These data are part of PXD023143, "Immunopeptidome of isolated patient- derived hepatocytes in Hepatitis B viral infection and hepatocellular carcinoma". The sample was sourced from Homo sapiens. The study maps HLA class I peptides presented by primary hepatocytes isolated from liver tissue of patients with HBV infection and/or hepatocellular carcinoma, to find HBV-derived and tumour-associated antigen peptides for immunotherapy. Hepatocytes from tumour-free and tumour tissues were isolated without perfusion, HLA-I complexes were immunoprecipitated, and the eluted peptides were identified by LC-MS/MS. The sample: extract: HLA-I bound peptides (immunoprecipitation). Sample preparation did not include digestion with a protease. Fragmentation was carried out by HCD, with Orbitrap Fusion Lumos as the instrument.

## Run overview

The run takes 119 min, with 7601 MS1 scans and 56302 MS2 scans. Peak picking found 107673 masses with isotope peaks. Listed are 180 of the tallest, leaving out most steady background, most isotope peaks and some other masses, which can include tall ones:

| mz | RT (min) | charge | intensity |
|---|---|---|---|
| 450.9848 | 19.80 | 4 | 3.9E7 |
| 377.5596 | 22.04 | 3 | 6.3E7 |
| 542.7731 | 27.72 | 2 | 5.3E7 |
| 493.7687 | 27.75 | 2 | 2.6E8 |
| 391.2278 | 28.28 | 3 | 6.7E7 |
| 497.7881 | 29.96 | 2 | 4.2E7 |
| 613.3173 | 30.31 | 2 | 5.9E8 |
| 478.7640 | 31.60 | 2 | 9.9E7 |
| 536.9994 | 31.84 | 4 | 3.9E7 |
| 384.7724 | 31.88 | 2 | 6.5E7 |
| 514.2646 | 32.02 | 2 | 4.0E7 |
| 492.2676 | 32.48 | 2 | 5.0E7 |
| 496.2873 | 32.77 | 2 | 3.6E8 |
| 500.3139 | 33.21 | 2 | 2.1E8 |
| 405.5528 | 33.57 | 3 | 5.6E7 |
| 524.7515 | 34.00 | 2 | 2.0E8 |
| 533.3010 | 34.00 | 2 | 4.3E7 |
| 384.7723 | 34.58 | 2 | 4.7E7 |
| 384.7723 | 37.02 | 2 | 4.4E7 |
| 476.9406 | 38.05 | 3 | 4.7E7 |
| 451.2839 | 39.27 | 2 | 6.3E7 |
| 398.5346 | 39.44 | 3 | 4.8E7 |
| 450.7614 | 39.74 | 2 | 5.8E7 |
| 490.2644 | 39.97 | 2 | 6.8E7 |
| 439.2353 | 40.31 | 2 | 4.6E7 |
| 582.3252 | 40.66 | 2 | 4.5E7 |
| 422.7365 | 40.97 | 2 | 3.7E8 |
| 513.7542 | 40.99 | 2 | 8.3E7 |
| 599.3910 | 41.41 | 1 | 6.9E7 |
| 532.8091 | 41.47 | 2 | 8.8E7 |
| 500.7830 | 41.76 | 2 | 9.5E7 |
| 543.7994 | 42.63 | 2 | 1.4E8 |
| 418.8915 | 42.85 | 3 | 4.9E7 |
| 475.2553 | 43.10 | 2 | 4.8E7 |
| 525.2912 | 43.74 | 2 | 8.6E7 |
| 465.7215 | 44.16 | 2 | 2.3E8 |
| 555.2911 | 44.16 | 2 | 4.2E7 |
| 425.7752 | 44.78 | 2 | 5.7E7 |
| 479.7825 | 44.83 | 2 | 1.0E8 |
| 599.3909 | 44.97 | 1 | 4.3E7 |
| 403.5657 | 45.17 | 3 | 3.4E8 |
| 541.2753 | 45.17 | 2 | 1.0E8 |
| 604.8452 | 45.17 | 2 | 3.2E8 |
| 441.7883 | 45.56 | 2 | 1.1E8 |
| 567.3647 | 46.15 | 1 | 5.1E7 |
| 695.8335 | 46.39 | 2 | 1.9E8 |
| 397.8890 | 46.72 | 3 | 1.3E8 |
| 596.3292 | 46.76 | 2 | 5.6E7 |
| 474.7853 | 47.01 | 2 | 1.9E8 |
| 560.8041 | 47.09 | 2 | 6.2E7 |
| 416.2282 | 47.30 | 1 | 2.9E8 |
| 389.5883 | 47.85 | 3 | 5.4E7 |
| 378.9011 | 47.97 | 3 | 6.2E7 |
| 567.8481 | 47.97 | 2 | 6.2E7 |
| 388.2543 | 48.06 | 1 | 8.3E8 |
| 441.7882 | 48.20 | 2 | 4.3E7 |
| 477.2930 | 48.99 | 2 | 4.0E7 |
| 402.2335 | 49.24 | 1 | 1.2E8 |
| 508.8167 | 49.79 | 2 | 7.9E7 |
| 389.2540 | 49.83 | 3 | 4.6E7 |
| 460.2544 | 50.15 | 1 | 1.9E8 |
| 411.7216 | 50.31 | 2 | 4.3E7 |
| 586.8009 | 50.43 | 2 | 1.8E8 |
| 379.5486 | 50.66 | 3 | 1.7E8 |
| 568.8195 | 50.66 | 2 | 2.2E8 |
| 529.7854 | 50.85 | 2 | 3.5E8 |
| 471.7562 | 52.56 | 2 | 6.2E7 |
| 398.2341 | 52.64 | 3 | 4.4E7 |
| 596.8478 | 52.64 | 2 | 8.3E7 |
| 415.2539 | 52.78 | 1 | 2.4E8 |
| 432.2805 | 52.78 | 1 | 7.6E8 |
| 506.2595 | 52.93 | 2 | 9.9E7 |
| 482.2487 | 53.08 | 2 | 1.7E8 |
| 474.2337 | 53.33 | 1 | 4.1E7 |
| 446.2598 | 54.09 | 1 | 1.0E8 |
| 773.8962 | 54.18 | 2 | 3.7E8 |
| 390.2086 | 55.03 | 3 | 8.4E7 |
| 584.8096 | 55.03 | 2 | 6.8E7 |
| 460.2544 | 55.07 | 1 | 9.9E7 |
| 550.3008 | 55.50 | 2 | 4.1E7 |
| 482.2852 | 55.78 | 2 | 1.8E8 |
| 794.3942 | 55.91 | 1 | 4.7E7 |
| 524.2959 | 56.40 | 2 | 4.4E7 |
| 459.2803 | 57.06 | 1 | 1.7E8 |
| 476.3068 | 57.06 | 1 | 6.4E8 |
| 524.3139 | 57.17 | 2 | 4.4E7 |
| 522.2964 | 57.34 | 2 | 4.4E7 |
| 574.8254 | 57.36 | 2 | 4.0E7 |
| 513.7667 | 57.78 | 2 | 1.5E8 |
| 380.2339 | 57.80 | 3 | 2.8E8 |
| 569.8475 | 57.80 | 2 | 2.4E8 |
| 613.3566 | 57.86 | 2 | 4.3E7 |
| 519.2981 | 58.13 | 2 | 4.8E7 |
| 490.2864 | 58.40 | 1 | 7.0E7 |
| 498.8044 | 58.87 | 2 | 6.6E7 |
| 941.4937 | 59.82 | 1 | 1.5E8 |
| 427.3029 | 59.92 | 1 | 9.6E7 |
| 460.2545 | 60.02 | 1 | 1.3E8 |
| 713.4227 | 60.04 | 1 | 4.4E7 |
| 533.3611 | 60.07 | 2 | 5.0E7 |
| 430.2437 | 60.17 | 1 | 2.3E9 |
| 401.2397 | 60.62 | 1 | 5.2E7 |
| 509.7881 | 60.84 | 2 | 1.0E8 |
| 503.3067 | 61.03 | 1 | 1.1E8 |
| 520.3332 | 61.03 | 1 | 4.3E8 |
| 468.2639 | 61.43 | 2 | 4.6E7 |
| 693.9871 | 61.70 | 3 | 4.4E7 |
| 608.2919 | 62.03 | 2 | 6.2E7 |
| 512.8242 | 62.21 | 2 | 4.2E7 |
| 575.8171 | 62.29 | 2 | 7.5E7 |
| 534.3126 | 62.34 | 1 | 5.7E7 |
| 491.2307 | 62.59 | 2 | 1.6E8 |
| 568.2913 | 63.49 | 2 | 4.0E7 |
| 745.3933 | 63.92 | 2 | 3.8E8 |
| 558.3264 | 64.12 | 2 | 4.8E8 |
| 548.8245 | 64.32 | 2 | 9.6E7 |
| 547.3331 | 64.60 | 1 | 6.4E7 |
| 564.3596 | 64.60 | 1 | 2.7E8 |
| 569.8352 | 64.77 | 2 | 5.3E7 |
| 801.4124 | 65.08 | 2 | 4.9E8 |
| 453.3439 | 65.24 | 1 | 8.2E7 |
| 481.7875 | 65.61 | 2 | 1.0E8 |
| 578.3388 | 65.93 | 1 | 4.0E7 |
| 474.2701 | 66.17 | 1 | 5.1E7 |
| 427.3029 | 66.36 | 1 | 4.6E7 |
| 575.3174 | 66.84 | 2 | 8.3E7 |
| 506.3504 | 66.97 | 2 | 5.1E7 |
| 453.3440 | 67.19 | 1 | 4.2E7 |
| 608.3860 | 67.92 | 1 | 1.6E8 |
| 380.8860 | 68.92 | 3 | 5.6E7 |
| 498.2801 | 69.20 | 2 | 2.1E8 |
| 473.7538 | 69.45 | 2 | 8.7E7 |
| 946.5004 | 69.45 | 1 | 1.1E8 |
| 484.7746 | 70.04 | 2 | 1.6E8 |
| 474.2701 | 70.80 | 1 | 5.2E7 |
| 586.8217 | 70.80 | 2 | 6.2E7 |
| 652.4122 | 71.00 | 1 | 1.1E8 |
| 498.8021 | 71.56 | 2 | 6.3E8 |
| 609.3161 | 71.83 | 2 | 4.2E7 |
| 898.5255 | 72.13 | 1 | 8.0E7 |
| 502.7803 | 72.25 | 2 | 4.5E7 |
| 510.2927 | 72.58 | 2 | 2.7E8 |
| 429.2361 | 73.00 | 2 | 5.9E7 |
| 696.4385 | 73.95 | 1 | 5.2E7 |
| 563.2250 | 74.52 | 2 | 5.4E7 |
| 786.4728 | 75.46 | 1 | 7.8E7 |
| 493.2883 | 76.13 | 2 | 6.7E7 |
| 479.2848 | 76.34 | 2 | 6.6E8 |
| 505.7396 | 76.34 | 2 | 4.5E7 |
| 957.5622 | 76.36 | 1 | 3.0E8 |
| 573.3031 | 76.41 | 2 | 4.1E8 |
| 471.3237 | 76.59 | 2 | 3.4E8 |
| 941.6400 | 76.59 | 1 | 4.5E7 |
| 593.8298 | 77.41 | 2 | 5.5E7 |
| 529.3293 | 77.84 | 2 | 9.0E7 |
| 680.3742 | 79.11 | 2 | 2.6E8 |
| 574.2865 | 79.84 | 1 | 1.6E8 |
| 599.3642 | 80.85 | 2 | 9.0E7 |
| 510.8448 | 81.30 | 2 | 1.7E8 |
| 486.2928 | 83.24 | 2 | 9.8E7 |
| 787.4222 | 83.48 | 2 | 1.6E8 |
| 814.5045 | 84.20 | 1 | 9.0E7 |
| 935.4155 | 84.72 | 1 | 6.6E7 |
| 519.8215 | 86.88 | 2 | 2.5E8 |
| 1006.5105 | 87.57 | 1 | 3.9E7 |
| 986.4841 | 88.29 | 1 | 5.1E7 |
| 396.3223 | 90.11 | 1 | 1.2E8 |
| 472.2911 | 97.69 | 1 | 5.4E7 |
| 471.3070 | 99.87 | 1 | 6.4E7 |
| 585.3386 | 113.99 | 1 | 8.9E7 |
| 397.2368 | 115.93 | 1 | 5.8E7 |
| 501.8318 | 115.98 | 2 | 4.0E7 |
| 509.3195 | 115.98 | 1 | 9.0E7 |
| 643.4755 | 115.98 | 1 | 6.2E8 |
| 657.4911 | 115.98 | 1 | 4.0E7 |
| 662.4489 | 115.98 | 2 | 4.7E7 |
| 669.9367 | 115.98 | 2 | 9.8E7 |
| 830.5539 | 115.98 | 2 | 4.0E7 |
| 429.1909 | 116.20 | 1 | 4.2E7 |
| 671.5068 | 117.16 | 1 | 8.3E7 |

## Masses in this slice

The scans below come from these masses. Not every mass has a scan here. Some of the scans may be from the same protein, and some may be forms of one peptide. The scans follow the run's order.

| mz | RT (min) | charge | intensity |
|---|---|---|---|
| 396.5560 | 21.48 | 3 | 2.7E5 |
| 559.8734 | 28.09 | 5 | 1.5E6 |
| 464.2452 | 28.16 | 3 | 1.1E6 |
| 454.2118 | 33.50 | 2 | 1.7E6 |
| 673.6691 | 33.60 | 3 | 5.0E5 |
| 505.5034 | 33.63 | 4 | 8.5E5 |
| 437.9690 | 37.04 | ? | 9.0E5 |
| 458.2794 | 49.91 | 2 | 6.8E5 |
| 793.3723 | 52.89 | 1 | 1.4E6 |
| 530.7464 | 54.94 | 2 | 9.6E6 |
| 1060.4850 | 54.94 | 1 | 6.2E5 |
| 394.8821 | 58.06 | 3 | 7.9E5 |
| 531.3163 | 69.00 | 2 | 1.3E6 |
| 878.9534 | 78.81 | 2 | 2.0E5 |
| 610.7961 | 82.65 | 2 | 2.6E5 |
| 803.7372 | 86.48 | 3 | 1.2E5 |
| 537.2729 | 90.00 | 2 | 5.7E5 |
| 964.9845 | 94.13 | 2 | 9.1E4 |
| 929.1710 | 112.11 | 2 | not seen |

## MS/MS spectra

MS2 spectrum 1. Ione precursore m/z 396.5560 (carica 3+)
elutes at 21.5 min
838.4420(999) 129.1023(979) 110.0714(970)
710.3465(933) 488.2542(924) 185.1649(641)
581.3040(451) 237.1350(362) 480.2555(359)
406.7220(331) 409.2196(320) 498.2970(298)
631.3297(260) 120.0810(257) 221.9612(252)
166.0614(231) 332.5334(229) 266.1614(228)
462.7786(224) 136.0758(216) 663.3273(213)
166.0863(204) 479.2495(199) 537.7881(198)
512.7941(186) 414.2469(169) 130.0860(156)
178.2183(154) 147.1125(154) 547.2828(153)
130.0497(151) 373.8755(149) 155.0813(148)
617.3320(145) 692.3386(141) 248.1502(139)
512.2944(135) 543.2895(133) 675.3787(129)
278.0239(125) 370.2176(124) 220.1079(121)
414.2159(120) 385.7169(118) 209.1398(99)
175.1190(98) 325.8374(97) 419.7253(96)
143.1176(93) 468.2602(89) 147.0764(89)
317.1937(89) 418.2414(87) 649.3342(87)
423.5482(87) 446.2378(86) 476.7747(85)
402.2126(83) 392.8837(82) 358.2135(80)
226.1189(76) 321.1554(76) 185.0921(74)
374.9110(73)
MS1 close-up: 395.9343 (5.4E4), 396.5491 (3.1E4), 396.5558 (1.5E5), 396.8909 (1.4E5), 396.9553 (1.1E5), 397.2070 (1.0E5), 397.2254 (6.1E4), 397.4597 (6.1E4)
Match: LVHKETAARY
Estimated confidence: 99%
Fragment matches: 409.2196 [y_3]; 480.2555 [y_4]; 581.3040 [y_5]; 710.3465 [y_6]; 838.4420 [y_7]; 419.7253 [y_7²⁺]; 488.2542 [y_8²⁺]; 325.8374 [y_8³⁺]; 537.7881 [y_9²⁺]; 321.1554 [y_2-NH3]; 692.3386 [y_6-H2O]; 479.2495 [y_8-H2O²⁺]; 185.1649 [a_2]; 209.1398 [VH-CO internal]; 237.1350 [VH internal]; 266.1614 [HK internal]; 110.0714 [imm(H)]; 136.0758 [imm(Y)]

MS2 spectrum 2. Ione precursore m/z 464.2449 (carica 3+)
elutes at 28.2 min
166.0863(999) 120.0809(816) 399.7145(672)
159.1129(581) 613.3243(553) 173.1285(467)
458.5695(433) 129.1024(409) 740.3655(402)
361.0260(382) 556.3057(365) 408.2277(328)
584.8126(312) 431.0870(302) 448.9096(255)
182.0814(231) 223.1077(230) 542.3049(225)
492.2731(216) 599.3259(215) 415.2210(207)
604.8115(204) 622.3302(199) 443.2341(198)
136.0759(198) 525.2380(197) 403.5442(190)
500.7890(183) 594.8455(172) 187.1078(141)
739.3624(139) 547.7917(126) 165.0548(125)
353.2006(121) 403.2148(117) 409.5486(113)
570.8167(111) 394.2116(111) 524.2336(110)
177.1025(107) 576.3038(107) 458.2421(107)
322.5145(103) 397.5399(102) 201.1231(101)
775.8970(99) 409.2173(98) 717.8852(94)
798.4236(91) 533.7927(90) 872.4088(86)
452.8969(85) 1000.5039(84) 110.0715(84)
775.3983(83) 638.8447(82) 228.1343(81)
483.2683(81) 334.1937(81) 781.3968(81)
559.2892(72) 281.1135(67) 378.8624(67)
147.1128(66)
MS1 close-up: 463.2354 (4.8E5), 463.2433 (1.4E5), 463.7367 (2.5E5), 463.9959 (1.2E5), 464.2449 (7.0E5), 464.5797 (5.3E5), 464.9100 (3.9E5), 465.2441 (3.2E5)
Match: RQRELDKGQGGF
Estimated confidence: 90%
Fragment matches: 166.0863 [y_1]; 223.1077 [y_2]; 798.4236 [b_6]; 399.7145 [b_6²⁺]; 492.2731 [b_8²⁺]; 556.3057 [b_9²⁺]; 584.8126 [b_10²⁺]; 613.3243 [b_11²⁺]; 781.3968 [b_6-NH3]; 483.2683 [b_8-H2O²⁺]; 547.7917 [b_9-NH3²⁺]; 576.3038 [b_10-NH3²⁺]; 604.8115 [b_11-NH3²⁺]; 458.2421 [precursor-H2O³⁺]; 458.5695 [precursor-NH3³⁺]; 120.0809 [imm(F)]

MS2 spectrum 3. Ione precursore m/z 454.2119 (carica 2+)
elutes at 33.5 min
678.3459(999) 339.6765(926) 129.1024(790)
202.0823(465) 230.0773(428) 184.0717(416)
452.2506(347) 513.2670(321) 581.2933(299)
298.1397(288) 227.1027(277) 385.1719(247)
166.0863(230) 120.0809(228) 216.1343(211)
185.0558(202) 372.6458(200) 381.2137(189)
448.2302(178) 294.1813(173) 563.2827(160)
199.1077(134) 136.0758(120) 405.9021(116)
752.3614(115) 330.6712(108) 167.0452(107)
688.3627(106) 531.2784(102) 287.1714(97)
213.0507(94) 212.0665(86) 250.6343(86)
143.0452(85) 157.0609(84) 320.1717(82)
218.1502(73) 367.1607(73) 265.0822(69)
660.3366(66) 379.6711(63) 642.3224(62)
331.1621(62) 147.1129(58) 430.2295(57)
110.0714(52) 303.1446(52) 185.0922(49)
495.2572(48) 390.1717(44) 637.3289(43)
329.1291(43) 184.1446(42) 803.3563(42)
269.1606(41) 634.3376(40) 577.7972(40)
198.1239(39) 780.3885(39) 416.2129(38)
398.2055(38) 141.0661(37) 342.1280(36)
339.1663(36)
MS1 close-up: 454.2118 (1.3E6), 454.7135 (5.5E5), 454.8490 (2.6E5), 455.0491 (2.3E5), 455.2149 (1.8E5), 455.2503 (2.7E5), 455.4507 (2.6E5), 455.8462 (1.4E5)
Match: NDPEASKF
Estimated confidence: 99%
Fragment matches: 166.0863 [y_1]; 294.1813 [y_2]; 381.2137 [y_3]; 452.2506 [y_4]; 581.2933 [y_5]; 678.3459 [y_6]; 339.6765 [y_6²⁺]; 230.0773 [b_2]; 563.2827 [y_5-H2O]; 660.3366 [y_6-H2O]; 330.6712 [y_6-H2O²⁺]; 331.1621 [y_6-NH3²⁺]; 212.0665 [b_2-H2O]; 213.0507 [b_2-NH3]; 202.0823 [a_2]; 198.1239 [SK-H2O internal]; 199.1077 [PE-CO internal]; 216.1343 [SK internal]; 227.1027 [PE internal]; 269.1606 [ASK-H2O internal]; 287.1714 [ASK internal]; 298.1397 [PEA internal]; 342.1280 [DPE internal]; 385.1719 [PEAS internal]; 416.2129 [EASK internal]; 513.2670 [PEASK internal]; 120.0809 [imm(F)]

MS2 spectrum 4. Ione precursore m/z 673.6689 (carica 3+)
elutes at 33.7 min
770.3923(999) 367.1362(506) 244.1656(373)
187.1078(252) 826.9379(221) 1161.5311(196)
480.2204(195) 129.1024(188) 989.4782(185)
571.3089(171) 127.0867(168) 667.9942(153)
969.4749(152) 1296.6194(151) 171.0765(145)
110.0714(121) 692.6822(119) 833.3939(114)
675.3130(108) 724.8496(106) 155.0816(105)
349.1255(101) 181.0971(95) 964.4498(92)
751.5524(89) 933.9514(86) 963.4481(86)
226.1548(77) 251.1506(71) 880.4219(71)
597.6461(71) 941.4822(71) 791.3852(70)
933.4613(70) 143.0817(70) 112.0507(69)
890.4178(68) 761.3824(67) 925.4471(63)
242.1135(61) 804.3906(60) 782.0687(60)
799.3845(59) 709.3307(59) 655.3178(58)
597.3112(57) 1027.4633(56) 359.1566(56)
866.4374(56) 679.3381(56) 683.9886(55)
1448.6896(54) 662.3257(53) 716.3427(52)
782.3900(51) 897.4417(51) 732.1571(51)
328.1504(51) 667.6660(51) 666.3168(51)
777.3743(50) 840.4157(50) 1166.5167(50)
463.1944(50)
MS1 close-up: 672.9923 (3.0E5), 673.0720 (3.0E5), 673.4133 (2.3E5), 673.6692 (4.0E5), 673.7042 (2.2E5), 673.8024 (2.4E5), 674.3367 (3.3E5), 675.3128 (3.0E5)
Match: DNHIPERAGSGSQVPTEPK
Estimated confidence: 90%
Fragment matches: 244.1656 [y_2]; 187.1078 [y_3²⁺]; 571.3089 [y_5]; 770.3923 [y_15²⁺]; 826.9379 [y_16²⁺]; 597.3112 [y_17³⁺]; 367.1362 [b_3]; 480.2204 [b_4]; 933.4613 [b_8]; 675.3130 [b_13²⁺]; 1448.6896 [b_14]; 724.8496 [b_14²⁺]; 129.1024 [y_1-H2O]; 226.1548 [y_2-H2O]; 761.3824 [y_15-H2O²⁺]; 349.1255 [b_3-H2O]; 463.1944 [b_4-NH3]; 667.6660 [precursor-H2O³⁺]; 667.9942 [precursor-NH3³⁺]; 251.1506 [HI internal]; 328.1504 [PTE internal]; 110.0714 [imm(H)]; 597.6461 [y_17³⁺ isotope]

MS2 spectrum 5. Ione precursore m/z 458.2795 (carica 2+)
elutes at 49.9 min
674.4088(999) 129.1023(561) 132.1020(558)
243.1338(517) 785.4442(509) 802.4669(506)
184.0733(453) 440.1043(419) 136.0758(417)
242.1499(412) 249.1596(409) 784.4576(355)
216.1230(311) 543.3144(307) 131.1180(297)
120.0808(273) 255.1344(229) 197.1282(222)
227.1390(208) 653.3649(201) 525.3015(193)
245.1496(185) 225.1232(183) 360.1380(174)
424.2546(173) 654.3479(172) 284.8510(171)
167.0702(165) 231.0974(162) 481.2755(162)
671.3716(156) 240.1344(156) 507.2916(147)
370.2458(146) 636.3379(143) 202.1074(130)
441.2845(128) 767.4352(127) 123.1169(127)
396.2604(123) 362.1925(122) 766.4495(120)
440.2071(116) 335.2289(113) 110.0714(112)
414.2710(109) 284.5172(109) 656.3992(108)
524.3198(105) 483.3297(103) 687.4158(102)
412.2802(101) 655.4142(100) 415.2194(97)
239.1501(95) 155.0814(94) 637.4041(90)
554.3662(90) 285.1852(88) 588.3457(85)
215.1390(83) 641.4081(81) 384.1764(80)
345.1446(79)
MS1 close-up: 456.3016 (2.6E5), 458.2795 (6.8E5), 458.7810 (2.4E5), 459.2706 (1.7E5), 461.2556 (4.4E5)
Match: IQKLATEL
Estimated confidence: 99%
Fragment matches: 132.1020 [y_1]; 362.1925 [y_3]; 674.4088 [y_6]; 802.4669 [y_7]; 242.1499 [b_2]; 370.2458 [b_3]; 483.3297 [b_4]; 554.3662 [b_5]; 655.4142 [b_6]; 784.4576 [b_7]; 243.1338 [y_2-H2O]; 415.2194 [y_4-H2O]; 656.3992 [y_6-H2O]; 785.4442 [y_7-NH3]; 225.1232 [b_2-NH3]; 637.4041 [b_6-H2O]; 766.4495 [b_7-H2O]; 767.4352 [b_7-NH3]; 414.2710 [KLAT internal]; 441.2845 [QKLA internal]

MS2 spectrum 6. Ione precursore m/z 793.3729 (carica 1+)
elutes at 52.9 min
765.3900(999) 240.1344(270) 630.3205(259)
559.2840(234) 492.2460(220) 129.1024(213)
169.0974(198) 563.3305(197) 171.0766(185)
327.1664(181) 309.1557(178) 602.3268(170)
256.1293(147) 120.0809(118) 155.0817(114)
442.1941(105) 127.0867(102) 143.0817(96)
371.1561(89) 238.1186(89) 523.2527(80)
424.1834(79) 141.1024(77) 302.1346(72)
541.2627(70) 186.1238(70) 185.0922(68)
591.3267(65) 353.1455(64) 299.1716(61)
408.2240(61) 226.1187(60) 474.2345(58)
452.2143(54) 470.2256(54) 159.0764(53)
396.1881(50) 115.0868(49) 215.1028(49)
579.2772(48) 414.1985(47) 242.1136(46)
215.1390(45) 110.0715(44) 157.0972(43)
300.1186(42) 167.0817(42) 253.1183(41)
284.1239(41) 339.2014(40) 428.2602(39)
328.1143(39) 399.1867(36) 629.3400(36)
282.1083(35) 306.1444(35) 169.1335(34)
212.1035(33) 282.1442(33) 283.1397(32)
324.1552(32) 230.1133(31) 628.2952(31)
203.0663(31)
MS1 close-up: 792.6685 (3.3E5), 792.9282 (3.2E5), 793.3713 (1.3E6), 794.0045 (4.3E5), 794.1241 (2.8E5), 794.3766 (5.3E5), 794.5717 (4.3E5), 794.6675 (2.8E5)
Match: VDSPAASF
Estimated confidence: 99%
Fragment matches: 253.1183 [y_2]; 324.1552 [y_3]; 492.2460 [y_5]; 579.2772 [y_6]; 215.1028 [b_2]; 302.1346 [b_3]; 399.1867 [b_4]; 470.2256 [b_5]; 541.2627 [b_6]; 628.2952 [b_7]; 306.1444 [y_3-H2O]; 474.2345 [y_5-H2O]; 452.2143 [b_5-H2O]; 523.2527 [b_6-H2O]; 120.0809 [imm(F)]

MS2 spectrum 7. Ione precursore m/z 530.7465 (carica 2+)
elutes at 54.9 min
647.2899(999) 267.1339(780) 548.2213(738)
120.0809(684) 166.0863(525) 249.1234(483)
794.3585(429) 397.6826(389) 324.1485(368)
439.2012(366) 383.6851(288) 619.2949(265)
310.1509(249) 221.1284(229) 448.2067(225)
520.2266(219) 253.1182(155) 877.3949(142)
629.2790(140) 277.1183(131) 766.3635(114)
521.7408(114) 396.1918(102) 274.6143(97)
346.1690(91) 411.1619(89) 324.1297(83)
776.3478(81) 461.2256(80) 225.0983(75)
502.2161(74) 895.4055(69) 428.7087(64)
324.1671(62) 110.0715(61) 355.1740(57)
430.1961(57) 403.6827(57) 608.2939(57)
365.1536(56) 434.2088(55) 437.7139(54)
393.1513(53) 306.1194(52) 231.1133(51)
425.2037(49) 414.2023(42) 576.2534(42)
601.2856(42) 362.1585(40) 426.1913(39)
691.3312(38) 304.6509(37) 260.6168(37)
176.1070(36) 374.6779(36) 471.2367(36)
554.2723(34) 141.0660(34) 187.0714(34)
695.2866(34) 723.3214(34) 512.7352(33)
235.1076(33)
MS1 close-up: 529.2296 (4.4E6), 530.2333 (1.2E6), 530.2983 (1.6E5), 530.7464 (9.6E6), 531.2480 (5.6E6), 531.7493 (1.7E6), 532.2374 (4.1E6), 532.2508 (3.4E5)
Match: ADHSHVFTF
Estimated confidence: 99%
Fragment matches: 166.0863 [y_1]; 267.1339 [y_2]; 414.2023 [y_3]; 437.7139 [y_7²⁺]; 187.0714 [b_2]; 324.1297 [b_3]; 411.1619 [b_4]; 548.2213 [b_5]; 274.6143 [b_5²⁺]; 647.2899 [b_6]; 324.1485 [b_6²⁺]; 794.3585 [b_7]; 397.6826 [b_7²⁺]; 895.4055 [b_8]; 448.2067 [b_8²⁺]; 249.1234 [y_2-H2O]; 396.1918 [y_3-H2O]; 428.7087 [y_7-H2O²⁺]; 306.1194 [b_3-H2O]; 393.1513 [b_4-H2O]; 629.2790 [b_6-H2O]; 776.3478 [b_7-H2O]; 877.3949 [b_8-H2O]; 439.2012 [b_8-H2O²⁺]; 520.2266 [a_5]; 619.2949 [a_6]; 766.3635 [a_7]; 521.7408 [precursor-H2O²⁺]; 225.0983 [HS internal]; 324.1671 [SHV internal]; 362.1585 [HSH internal]; 461.2256 [HSHV internal]; 471.2367 [SHVF internal]; 110.0715 [imm(H)]; 120.0809 [imm(F)]

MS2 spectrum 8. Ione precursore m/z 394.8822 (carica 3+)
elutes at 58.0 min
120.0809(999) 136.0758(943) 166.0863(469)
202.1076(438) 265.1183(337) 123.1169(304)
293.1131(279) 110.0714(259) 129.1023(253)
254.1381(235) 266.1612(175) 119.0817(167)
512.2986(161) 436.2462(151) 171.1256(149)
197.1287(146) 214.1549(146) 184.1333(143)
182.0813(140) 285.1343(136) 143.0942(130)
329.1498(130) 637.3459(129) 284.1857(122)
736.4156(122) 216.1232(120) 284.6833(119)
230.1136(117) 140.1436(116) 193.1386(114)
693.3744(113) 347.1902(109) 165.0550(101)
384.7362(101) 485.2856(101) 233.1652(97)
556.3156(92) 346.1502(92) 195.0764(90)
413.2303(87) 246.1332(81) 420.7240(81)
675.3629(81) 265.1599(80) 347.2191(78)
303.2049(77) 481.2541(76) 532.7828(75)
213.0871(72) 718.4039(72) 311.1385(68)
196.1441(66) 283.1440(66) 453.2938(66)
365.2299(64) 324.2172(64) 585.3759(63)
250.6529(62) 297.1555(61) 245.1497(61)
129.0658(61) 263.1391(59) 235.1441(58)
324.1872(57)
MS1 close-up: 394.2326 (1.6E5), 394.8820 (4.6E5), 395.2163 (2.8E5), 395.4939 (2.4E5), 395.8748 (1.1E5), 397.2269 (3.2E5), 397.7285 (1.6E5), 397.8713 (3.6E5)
Match: TQIFHKVYF
Estimated confidence: 99%
Fragment matches: 166.0863 [y_1]; 329.1498 [y_2]; 556.3156 [y_4]; 693.3744 [y_5]; 347.1902 [y_5²⁺]; 420.7240 [y_6²⁺]; 230.1136 [b_2]; 311.1385 [y_2-H2O]; 532.7828 [y_8-NH3²⁺]; 213.0871 [b_2-NH3]; 365.2299 [HKV internal]; 413.2303 [FHK internal]; 512.2986 [FHKV internal]; 110.0714 [imm(H)]; 120.0809 [imm(F)]; 136.0758 [imm(Y)]

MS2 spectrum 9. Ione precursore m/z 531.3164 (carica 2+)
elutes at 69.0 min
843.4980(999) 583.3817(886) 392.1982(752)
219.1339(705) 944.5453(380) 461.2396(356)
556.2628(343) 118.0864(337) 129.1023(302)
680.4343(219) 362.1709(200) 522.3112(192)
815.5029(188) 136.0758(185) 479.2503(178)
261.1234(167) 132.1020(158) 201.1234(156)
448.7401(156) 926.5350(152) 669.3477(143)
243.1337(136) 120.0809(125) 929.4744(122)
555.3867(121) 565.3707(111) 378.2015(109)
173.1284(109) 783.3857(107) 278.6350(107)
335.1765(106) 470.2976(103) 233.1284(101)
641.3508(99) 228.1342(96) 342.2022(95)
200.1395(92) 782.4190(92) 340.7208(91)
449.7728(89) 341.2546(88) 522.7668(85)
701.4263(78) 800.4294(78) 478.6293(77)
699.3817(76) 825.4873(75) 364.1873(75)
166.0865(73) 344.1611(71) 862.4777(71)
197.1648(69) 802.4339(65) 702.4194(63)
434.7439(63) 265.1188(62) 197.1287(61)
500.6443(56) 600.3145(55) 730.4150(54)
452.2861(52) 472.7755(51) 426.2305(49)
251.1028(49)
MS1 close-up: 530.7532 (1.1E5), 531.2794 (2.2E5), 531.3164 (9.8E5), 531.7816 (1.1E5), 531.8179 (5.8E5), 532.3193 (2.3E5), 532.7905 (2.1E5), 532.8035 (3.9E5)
Match: KLVELPYTV
Estimated confidence: 99%
Fragment matches: 118.0864 [y_1]; 219.1339 [y_2]; 479.2503 [y_4]; 341.2546 [b_3]; 470.2976 [b_4]; 583.3817 [b_5]; 680.4343 [b_6]; 340.7208 [b_6²⁺]; 843.4980 [b_7]; 944.5453 [b_8]; 472.7755 [b_8²⁺]; 201.1234 [y_2-H2O]; 364.1873 [y_3-H2O]; 461.2396 [y_4-H2O]; 802.4339 [y_7-H2O]; 452.2861 [b_4-H2O]; 565.3707 [b_5-H2O]; 825.4873 [b_7-H2O]; 926.5350 [b_8-H2O]; 555.3867 [a_5]; 815.5029 [a_7]; 522.3112 [precursor-H2O²⁺]; 233.1284 [PY-CO internal]; 243.1337 [EL internal]; 261.1234 [PY internal]; 265.1188 [YT internal]; 342.2022 [LVE internal]; 344.1611 [PYT-H2O internal]; 362.1709 [PYT internal]; 136.0758 [imm(Y)]

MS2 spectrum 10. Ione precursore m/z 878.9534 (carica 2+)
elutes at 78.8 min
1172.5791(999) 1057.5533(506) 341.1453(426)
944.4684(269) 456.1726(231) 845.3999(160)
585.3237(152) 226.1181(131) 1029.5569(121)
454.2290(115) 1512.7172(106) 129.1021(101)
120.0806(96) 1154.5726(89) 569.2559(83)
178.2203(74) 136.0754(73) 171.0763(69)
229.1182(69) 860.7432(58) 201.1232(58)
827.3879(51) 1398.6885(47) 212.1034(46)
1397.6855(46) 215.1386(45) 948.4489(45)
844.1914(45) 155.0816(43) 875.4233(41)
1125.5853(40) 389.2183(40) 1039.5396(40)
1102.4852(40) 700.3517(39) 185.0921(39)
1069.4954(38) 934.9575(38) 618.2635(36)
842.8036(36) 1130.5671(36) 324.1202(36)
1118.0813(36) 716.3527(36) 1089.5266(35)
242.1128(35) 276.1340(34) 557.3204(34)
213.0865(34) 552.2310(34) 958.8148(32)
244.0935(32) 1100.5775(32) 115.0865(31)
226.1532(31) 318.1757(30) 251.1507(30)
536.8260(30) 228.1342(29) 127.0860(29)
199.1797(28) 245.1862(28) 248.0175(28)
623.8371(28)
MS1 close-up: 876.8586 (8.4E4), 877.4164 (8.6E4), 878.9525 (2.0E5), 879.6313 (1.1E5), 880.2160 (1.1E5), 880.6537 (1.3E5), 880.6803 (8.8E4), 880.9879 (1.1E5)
Match: ESIRETEVIDPQDLL
Estimated confidence: 99%
Fragment matches: 245.1862 [y_2]; 585.3237 [y_5]; 700.3517 [y_6]; 716.3527 [b_6]; 845.3999 [b_7]; 944.4684 [b_8]; 1057.5533 [b_9]; 1172.5791 [b_10]; 1397.6855 [b_12]; 1512.7172 [b_13]; 827.3879 [b_7-H2O]; 1039.5396 [b_9-H2O]; 1154.5726 [b_10-H2O]; 1029.5569 [a_9]; 185.0921 [DP-CO internal]; 201.1232 [SI internal]; 213.0865 [DP internal]; 226.1181 [PQ internal]; 229.1182 [EV internal]; 244.0935 [QD internal]; 341.1453 [DPQ internal]; 454.2290 [IDPQ internal]; 456.1726 [DPQD internal]; 1398.6885 [b_12 isotope]

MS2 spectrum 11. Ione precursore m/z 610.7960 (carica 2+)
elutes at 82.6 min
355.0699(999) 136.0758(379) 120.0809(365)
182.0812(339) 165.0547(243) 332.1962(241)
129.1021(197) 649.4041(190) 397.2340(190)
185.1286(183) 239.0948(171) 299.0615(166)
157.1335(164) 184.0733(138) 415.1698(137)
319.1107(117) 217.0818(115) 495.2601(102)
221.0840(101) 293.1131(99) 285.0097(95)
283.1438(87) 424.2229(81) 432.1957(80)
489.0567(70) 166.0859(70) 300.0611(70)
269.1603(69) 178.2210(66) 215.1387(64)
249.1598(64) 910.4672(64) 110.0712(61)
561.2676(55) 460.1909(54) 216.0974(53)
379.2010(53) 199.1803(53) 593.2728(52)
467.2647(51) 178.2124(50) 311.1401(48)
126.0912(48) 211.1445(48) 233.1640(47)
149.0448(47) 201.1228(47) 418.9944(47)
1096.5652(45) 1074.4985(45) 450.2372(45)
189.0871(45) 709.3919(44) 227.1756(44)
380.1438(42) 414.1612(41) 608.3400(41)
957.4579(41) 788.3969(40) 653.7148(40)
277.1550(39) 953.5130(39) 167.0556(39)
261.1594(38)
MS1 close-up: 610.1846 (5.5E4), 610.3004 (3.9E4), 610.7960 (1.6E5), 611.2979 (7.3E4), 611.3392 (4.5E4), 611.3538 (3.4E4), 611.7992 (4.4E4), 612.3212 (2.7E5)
Match: ALFYLTNSEY
Estimated confidence: 99%
Fragment matches: 182.0812 [y_1]; 185.1286 [b_2]; 332.1962 [b_3]; 495.2601 [b_4]; 608.3400 [b_5]; 709.3919 [b_6]; 910.4672 [b_8]; 293.1131 [y_2-H2O]; 380.1438 [y_3-H2O]; 157.1335 [a_2]; 467.2647 [a_4]; 424.2229 [LFY internal]; 120.0809 [imm(F)]; 136.0758 [imm(Y)]

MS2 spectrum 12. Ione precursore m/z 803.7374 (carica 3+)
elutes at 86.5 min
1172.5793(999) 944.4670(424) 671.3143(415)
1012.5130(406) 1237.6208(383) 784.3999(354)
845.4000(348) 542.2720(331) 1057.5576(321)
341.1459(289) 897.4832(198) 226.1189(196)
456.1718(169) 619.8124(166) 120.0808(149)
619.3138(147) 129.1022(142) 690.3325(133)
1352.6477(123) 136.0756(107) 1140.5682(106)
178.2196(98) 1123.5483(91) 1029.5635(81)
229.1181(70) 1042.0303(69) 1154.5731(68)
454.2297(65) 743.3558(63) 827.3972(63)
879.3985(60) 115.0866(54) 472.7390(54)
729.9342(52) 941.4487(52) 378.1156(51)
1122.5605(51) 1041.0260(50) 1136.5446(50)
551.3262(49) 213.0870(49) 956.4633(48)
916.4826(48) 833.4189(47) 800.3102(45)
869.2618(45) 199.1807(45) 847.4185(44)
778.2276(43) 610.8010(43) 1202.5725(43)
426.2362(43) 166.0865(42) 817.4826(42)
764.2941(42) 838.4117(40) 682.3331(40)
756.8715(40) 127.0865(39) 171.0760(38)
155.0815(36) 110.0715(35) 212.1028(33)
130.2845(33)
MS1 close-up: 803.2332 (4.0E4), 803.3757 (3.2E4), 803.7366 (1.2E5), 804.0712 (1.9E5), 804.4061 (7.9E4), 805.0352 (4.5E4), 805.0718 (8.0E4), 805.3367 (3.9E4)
Against scan 10, the neutral mass is about 652.30 Da heavier. Shared peaks include scan 10's b_7, b_8, b_9 and b_10. Shifted by that mass: scan 10's y_2 to 897.4832 (y_7 here), y_5 to 1237.6208 (y_10 here), y_6 to 1352.6477 (y_11 here).
Match: ESIRETEVIDPQDLLEGRYF
Estimated confidence: 99%
Fragment matches: 166.0865 [y_1]; 542.2720 [y_4]; 671.3143 [y_5]; 784.3999 [y_6]; 897.4832 [y_7]; 1012.5130 [y_8]; 1140.5682 [y_9]; 1237.6208 [y_10]; 619.3138 [y_10²⁺]; 1352.6477 [y_11]; 847.4185 [y_14²⁺]; 845.4000 [b_7]; 944.4670 [b_8]; 472.7390 [b_8²⁺]; 1057.5576 [b_9]; 1172.5793 [b_10]; 1041.0260 [b_18²⁺]; 1122.5605 [b_19²⁺]; 1123.5483 [y_9-NH3]; 610.8010 [y_10-NH3²⁺]; 838.4117 [y_14-H2O²⁺]; 827.3972 [b_7-H2O]; 1154.5731 [b_10-H2O]; 1029.5635 [a_9]; 213.0870 [DP internal]; 226.1189 [PQ internal]; 229.1181 [EV internal]; 341.1459 [DPQ internal]; 454.2297 [IDPQ internal]; 456.1718 [DPQD internal]; 120.0808 [imm(F)]; 136.0756 [imm(Y)]; 619.8124 [y_10²⁺ isotope]

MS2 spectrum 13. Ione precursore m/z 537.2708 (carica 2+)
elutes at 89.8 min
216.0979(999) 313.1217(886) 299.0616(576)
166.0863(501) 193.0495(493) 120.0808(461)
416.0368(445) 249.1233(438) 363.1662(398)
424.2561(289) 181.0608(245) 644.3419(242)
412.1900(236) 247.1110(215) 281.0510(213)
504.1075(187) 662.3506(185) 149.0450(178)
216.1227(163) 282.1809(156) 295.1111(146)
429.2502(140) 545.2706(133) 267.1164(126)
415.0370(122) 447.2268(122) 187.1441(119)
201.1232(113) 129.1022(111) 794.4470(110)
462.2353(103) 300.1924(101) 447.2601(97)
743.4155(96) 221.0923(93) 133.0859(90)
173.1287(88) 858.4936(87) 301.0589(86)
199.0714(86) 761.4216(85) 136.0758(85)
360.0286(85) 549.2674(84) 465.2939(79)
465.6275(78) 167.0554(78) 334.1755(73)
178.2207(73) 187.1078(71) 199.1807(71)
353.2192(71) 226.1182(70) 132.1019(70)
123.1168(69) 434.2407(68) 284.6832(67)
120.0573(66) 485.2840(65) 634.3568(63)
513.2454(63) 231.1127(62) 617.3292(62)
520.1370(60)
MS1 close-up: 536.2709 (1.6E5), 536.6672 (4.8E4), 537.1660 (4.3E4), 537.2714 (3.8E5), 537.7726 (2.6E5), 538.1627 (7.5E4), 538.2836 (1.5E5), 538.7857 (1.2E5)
Match: SQFVSLVM[Oxidation]F
Estimated confidence: 99%
Fragment matches: 166.0863 [y_1]; 313.1217 [y_2]; 412.1900 [y_3]; 216.0979 [b_2]; 363.1662 [b_3]; 462.2353 [b_4]; 549.2674 [b_5]; 662.3506 [b_6]; 761.4216 [b_7]; 249.1233 [y_2-CH4SO]; 295.1111 [y_2-H2O]; 794.4470 [y_7-CH4SO]; 199.0714 [b_2-NH3]; 644.3419 [b_6-H2O]; 743.4155 [b_7-H2O]; 434.2407 [a_4]; 634.3568 [a_6]; 282.1809 [VSL-H2O internal]; 300.1924 [VSL internal]; 334.1755 [FVS internal]; 447.2268 [SLVM[Oxidation] internal]; 447.2601 [FVSL internal]; 120.0808 [imm(F)]

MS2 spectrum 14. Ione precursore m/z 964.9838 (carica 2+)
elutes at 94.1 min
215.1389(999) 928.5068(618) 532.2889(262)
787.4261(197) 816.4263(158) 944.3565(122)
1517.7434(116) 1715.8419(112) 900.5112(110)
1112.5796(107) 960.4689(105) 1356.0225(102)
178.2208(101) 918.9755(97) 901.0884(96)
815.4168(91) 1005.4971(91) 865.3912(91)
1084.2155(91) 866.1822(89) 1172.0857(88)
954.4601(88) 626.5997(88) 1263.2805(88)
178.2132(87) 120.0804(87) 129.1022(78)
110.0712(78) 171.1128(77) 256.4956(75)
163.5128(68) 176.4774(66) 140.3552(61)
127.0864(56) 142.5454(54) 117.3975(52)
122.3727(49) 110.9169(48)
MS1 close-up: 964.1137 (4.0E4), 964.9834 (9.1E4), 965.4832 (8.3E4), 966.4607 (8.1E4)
Match: [Gln->pyro-Glu]-QLGLHPWLPSAM[Oxidation]EGPTPV
Estimated confidence: 90%
Fragment matches: 215.1389 [y_2]; 532.2889 [b_5]; 815.4168 [b_7]; 928.5068 [b_8]; 1112.5796 [b_10]; 787.4261 [a_7]; 900.5112 [a_8]; 171.1128 [LG internal]; 110.0712 [imm(H)]

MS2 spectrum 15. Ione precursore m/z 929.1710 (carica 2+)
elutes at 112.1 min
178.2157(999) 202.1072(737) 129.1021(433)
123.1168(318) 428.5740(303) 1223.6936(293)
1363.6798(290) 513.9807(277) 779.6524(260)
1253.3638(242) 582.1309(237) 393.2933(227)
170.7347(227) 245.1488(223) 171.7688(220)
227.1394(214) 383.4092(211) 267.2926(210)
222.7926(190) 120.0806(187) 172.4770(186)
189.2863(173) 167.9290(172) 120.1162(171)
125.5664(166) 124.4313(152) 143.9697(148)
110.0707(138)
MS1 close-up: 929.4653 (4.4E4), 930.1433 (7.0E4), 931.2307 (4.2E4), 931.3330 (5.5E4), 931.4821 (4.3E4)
Match: no reliable match

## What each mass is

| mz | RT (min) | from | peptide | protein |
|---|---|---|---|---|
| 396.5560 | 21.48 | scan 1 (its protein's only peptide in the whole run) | LVHKETAARY | SH3BP5 (rests on one peptide) |
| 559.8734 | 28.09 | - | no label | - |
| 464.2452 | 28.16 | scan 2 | RQRELDKGQGGF | NOL6 |
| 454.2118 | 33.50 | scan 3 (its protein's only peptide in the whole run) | NDPEASKF | PPA2 (rests on one peptide) |
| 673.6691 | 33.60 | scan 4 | DNHIPERAGSGSQVPTEPK | SDC4 |
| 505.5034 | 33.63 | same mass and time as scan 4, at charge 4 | DNHIPERAGSGSQVPTEPK | SDC4 |
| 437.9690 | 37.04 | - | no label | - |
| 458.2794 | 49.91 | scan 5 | IQKLATEL | GFPT1 |
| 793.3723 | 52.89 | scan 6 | VDSPAASF | NOL6 |
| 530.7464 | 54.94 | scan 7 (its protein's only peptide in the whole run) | ADHSHVFTF | ALPL (rests on one peptide) |
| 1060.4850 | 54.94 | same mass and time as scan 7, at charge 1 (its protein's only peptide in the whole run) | ADHSHVFTF | ALPL (rests on one peptide) |
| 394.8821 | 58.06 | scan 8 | TQIFHKVYF | MYO7A |
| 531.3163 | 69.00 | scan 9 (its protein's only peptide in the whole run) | KLVELPYTV | OSGEP (rests on one peptide) |
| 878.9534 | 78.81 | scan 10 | ESIRETEVIDPQDLL | SDC4 |
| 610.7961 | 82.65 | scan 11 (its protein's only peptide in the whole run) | ALFYLTNSEY | ZER1 (rests on one peptide) |
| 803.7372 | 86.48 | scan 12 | ESIRETEVIDPQDLLEGRYF | SDC4 |
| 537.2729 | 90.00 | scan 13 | SQFVSLVM[Oxidation]F | GFPT1 |
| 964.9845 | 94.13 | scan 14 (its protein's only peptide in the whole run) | [Gln->pyro-Glu]-QLGLHPWLPSAM[Oxidation]EGPTPV | MT-ND5 (rests on one peptide) |
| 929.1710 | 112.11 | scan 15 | no label | - |

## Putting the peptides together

- Scans 2 and 6: 2 peptides of Nucleolar protein 6 (NOL6, Q9H6R4). These scans cover residues 336-347 and 1026-1033 of its 1146 residues.
- Scans 4, 10 and 12: 3 peptides of Syndecan-4 (SDC4, P31431). These scans cover residues 19-38 and 86-104 of its 198 residues.
- Scans 5 and 13: 2 peptides of Glutamine--fructose-6-phosphate aminotransferase [isomerizing] 1 (GFPT1, Q06210). These scans cover residues 498-506 and 545-552 of its 699 residues.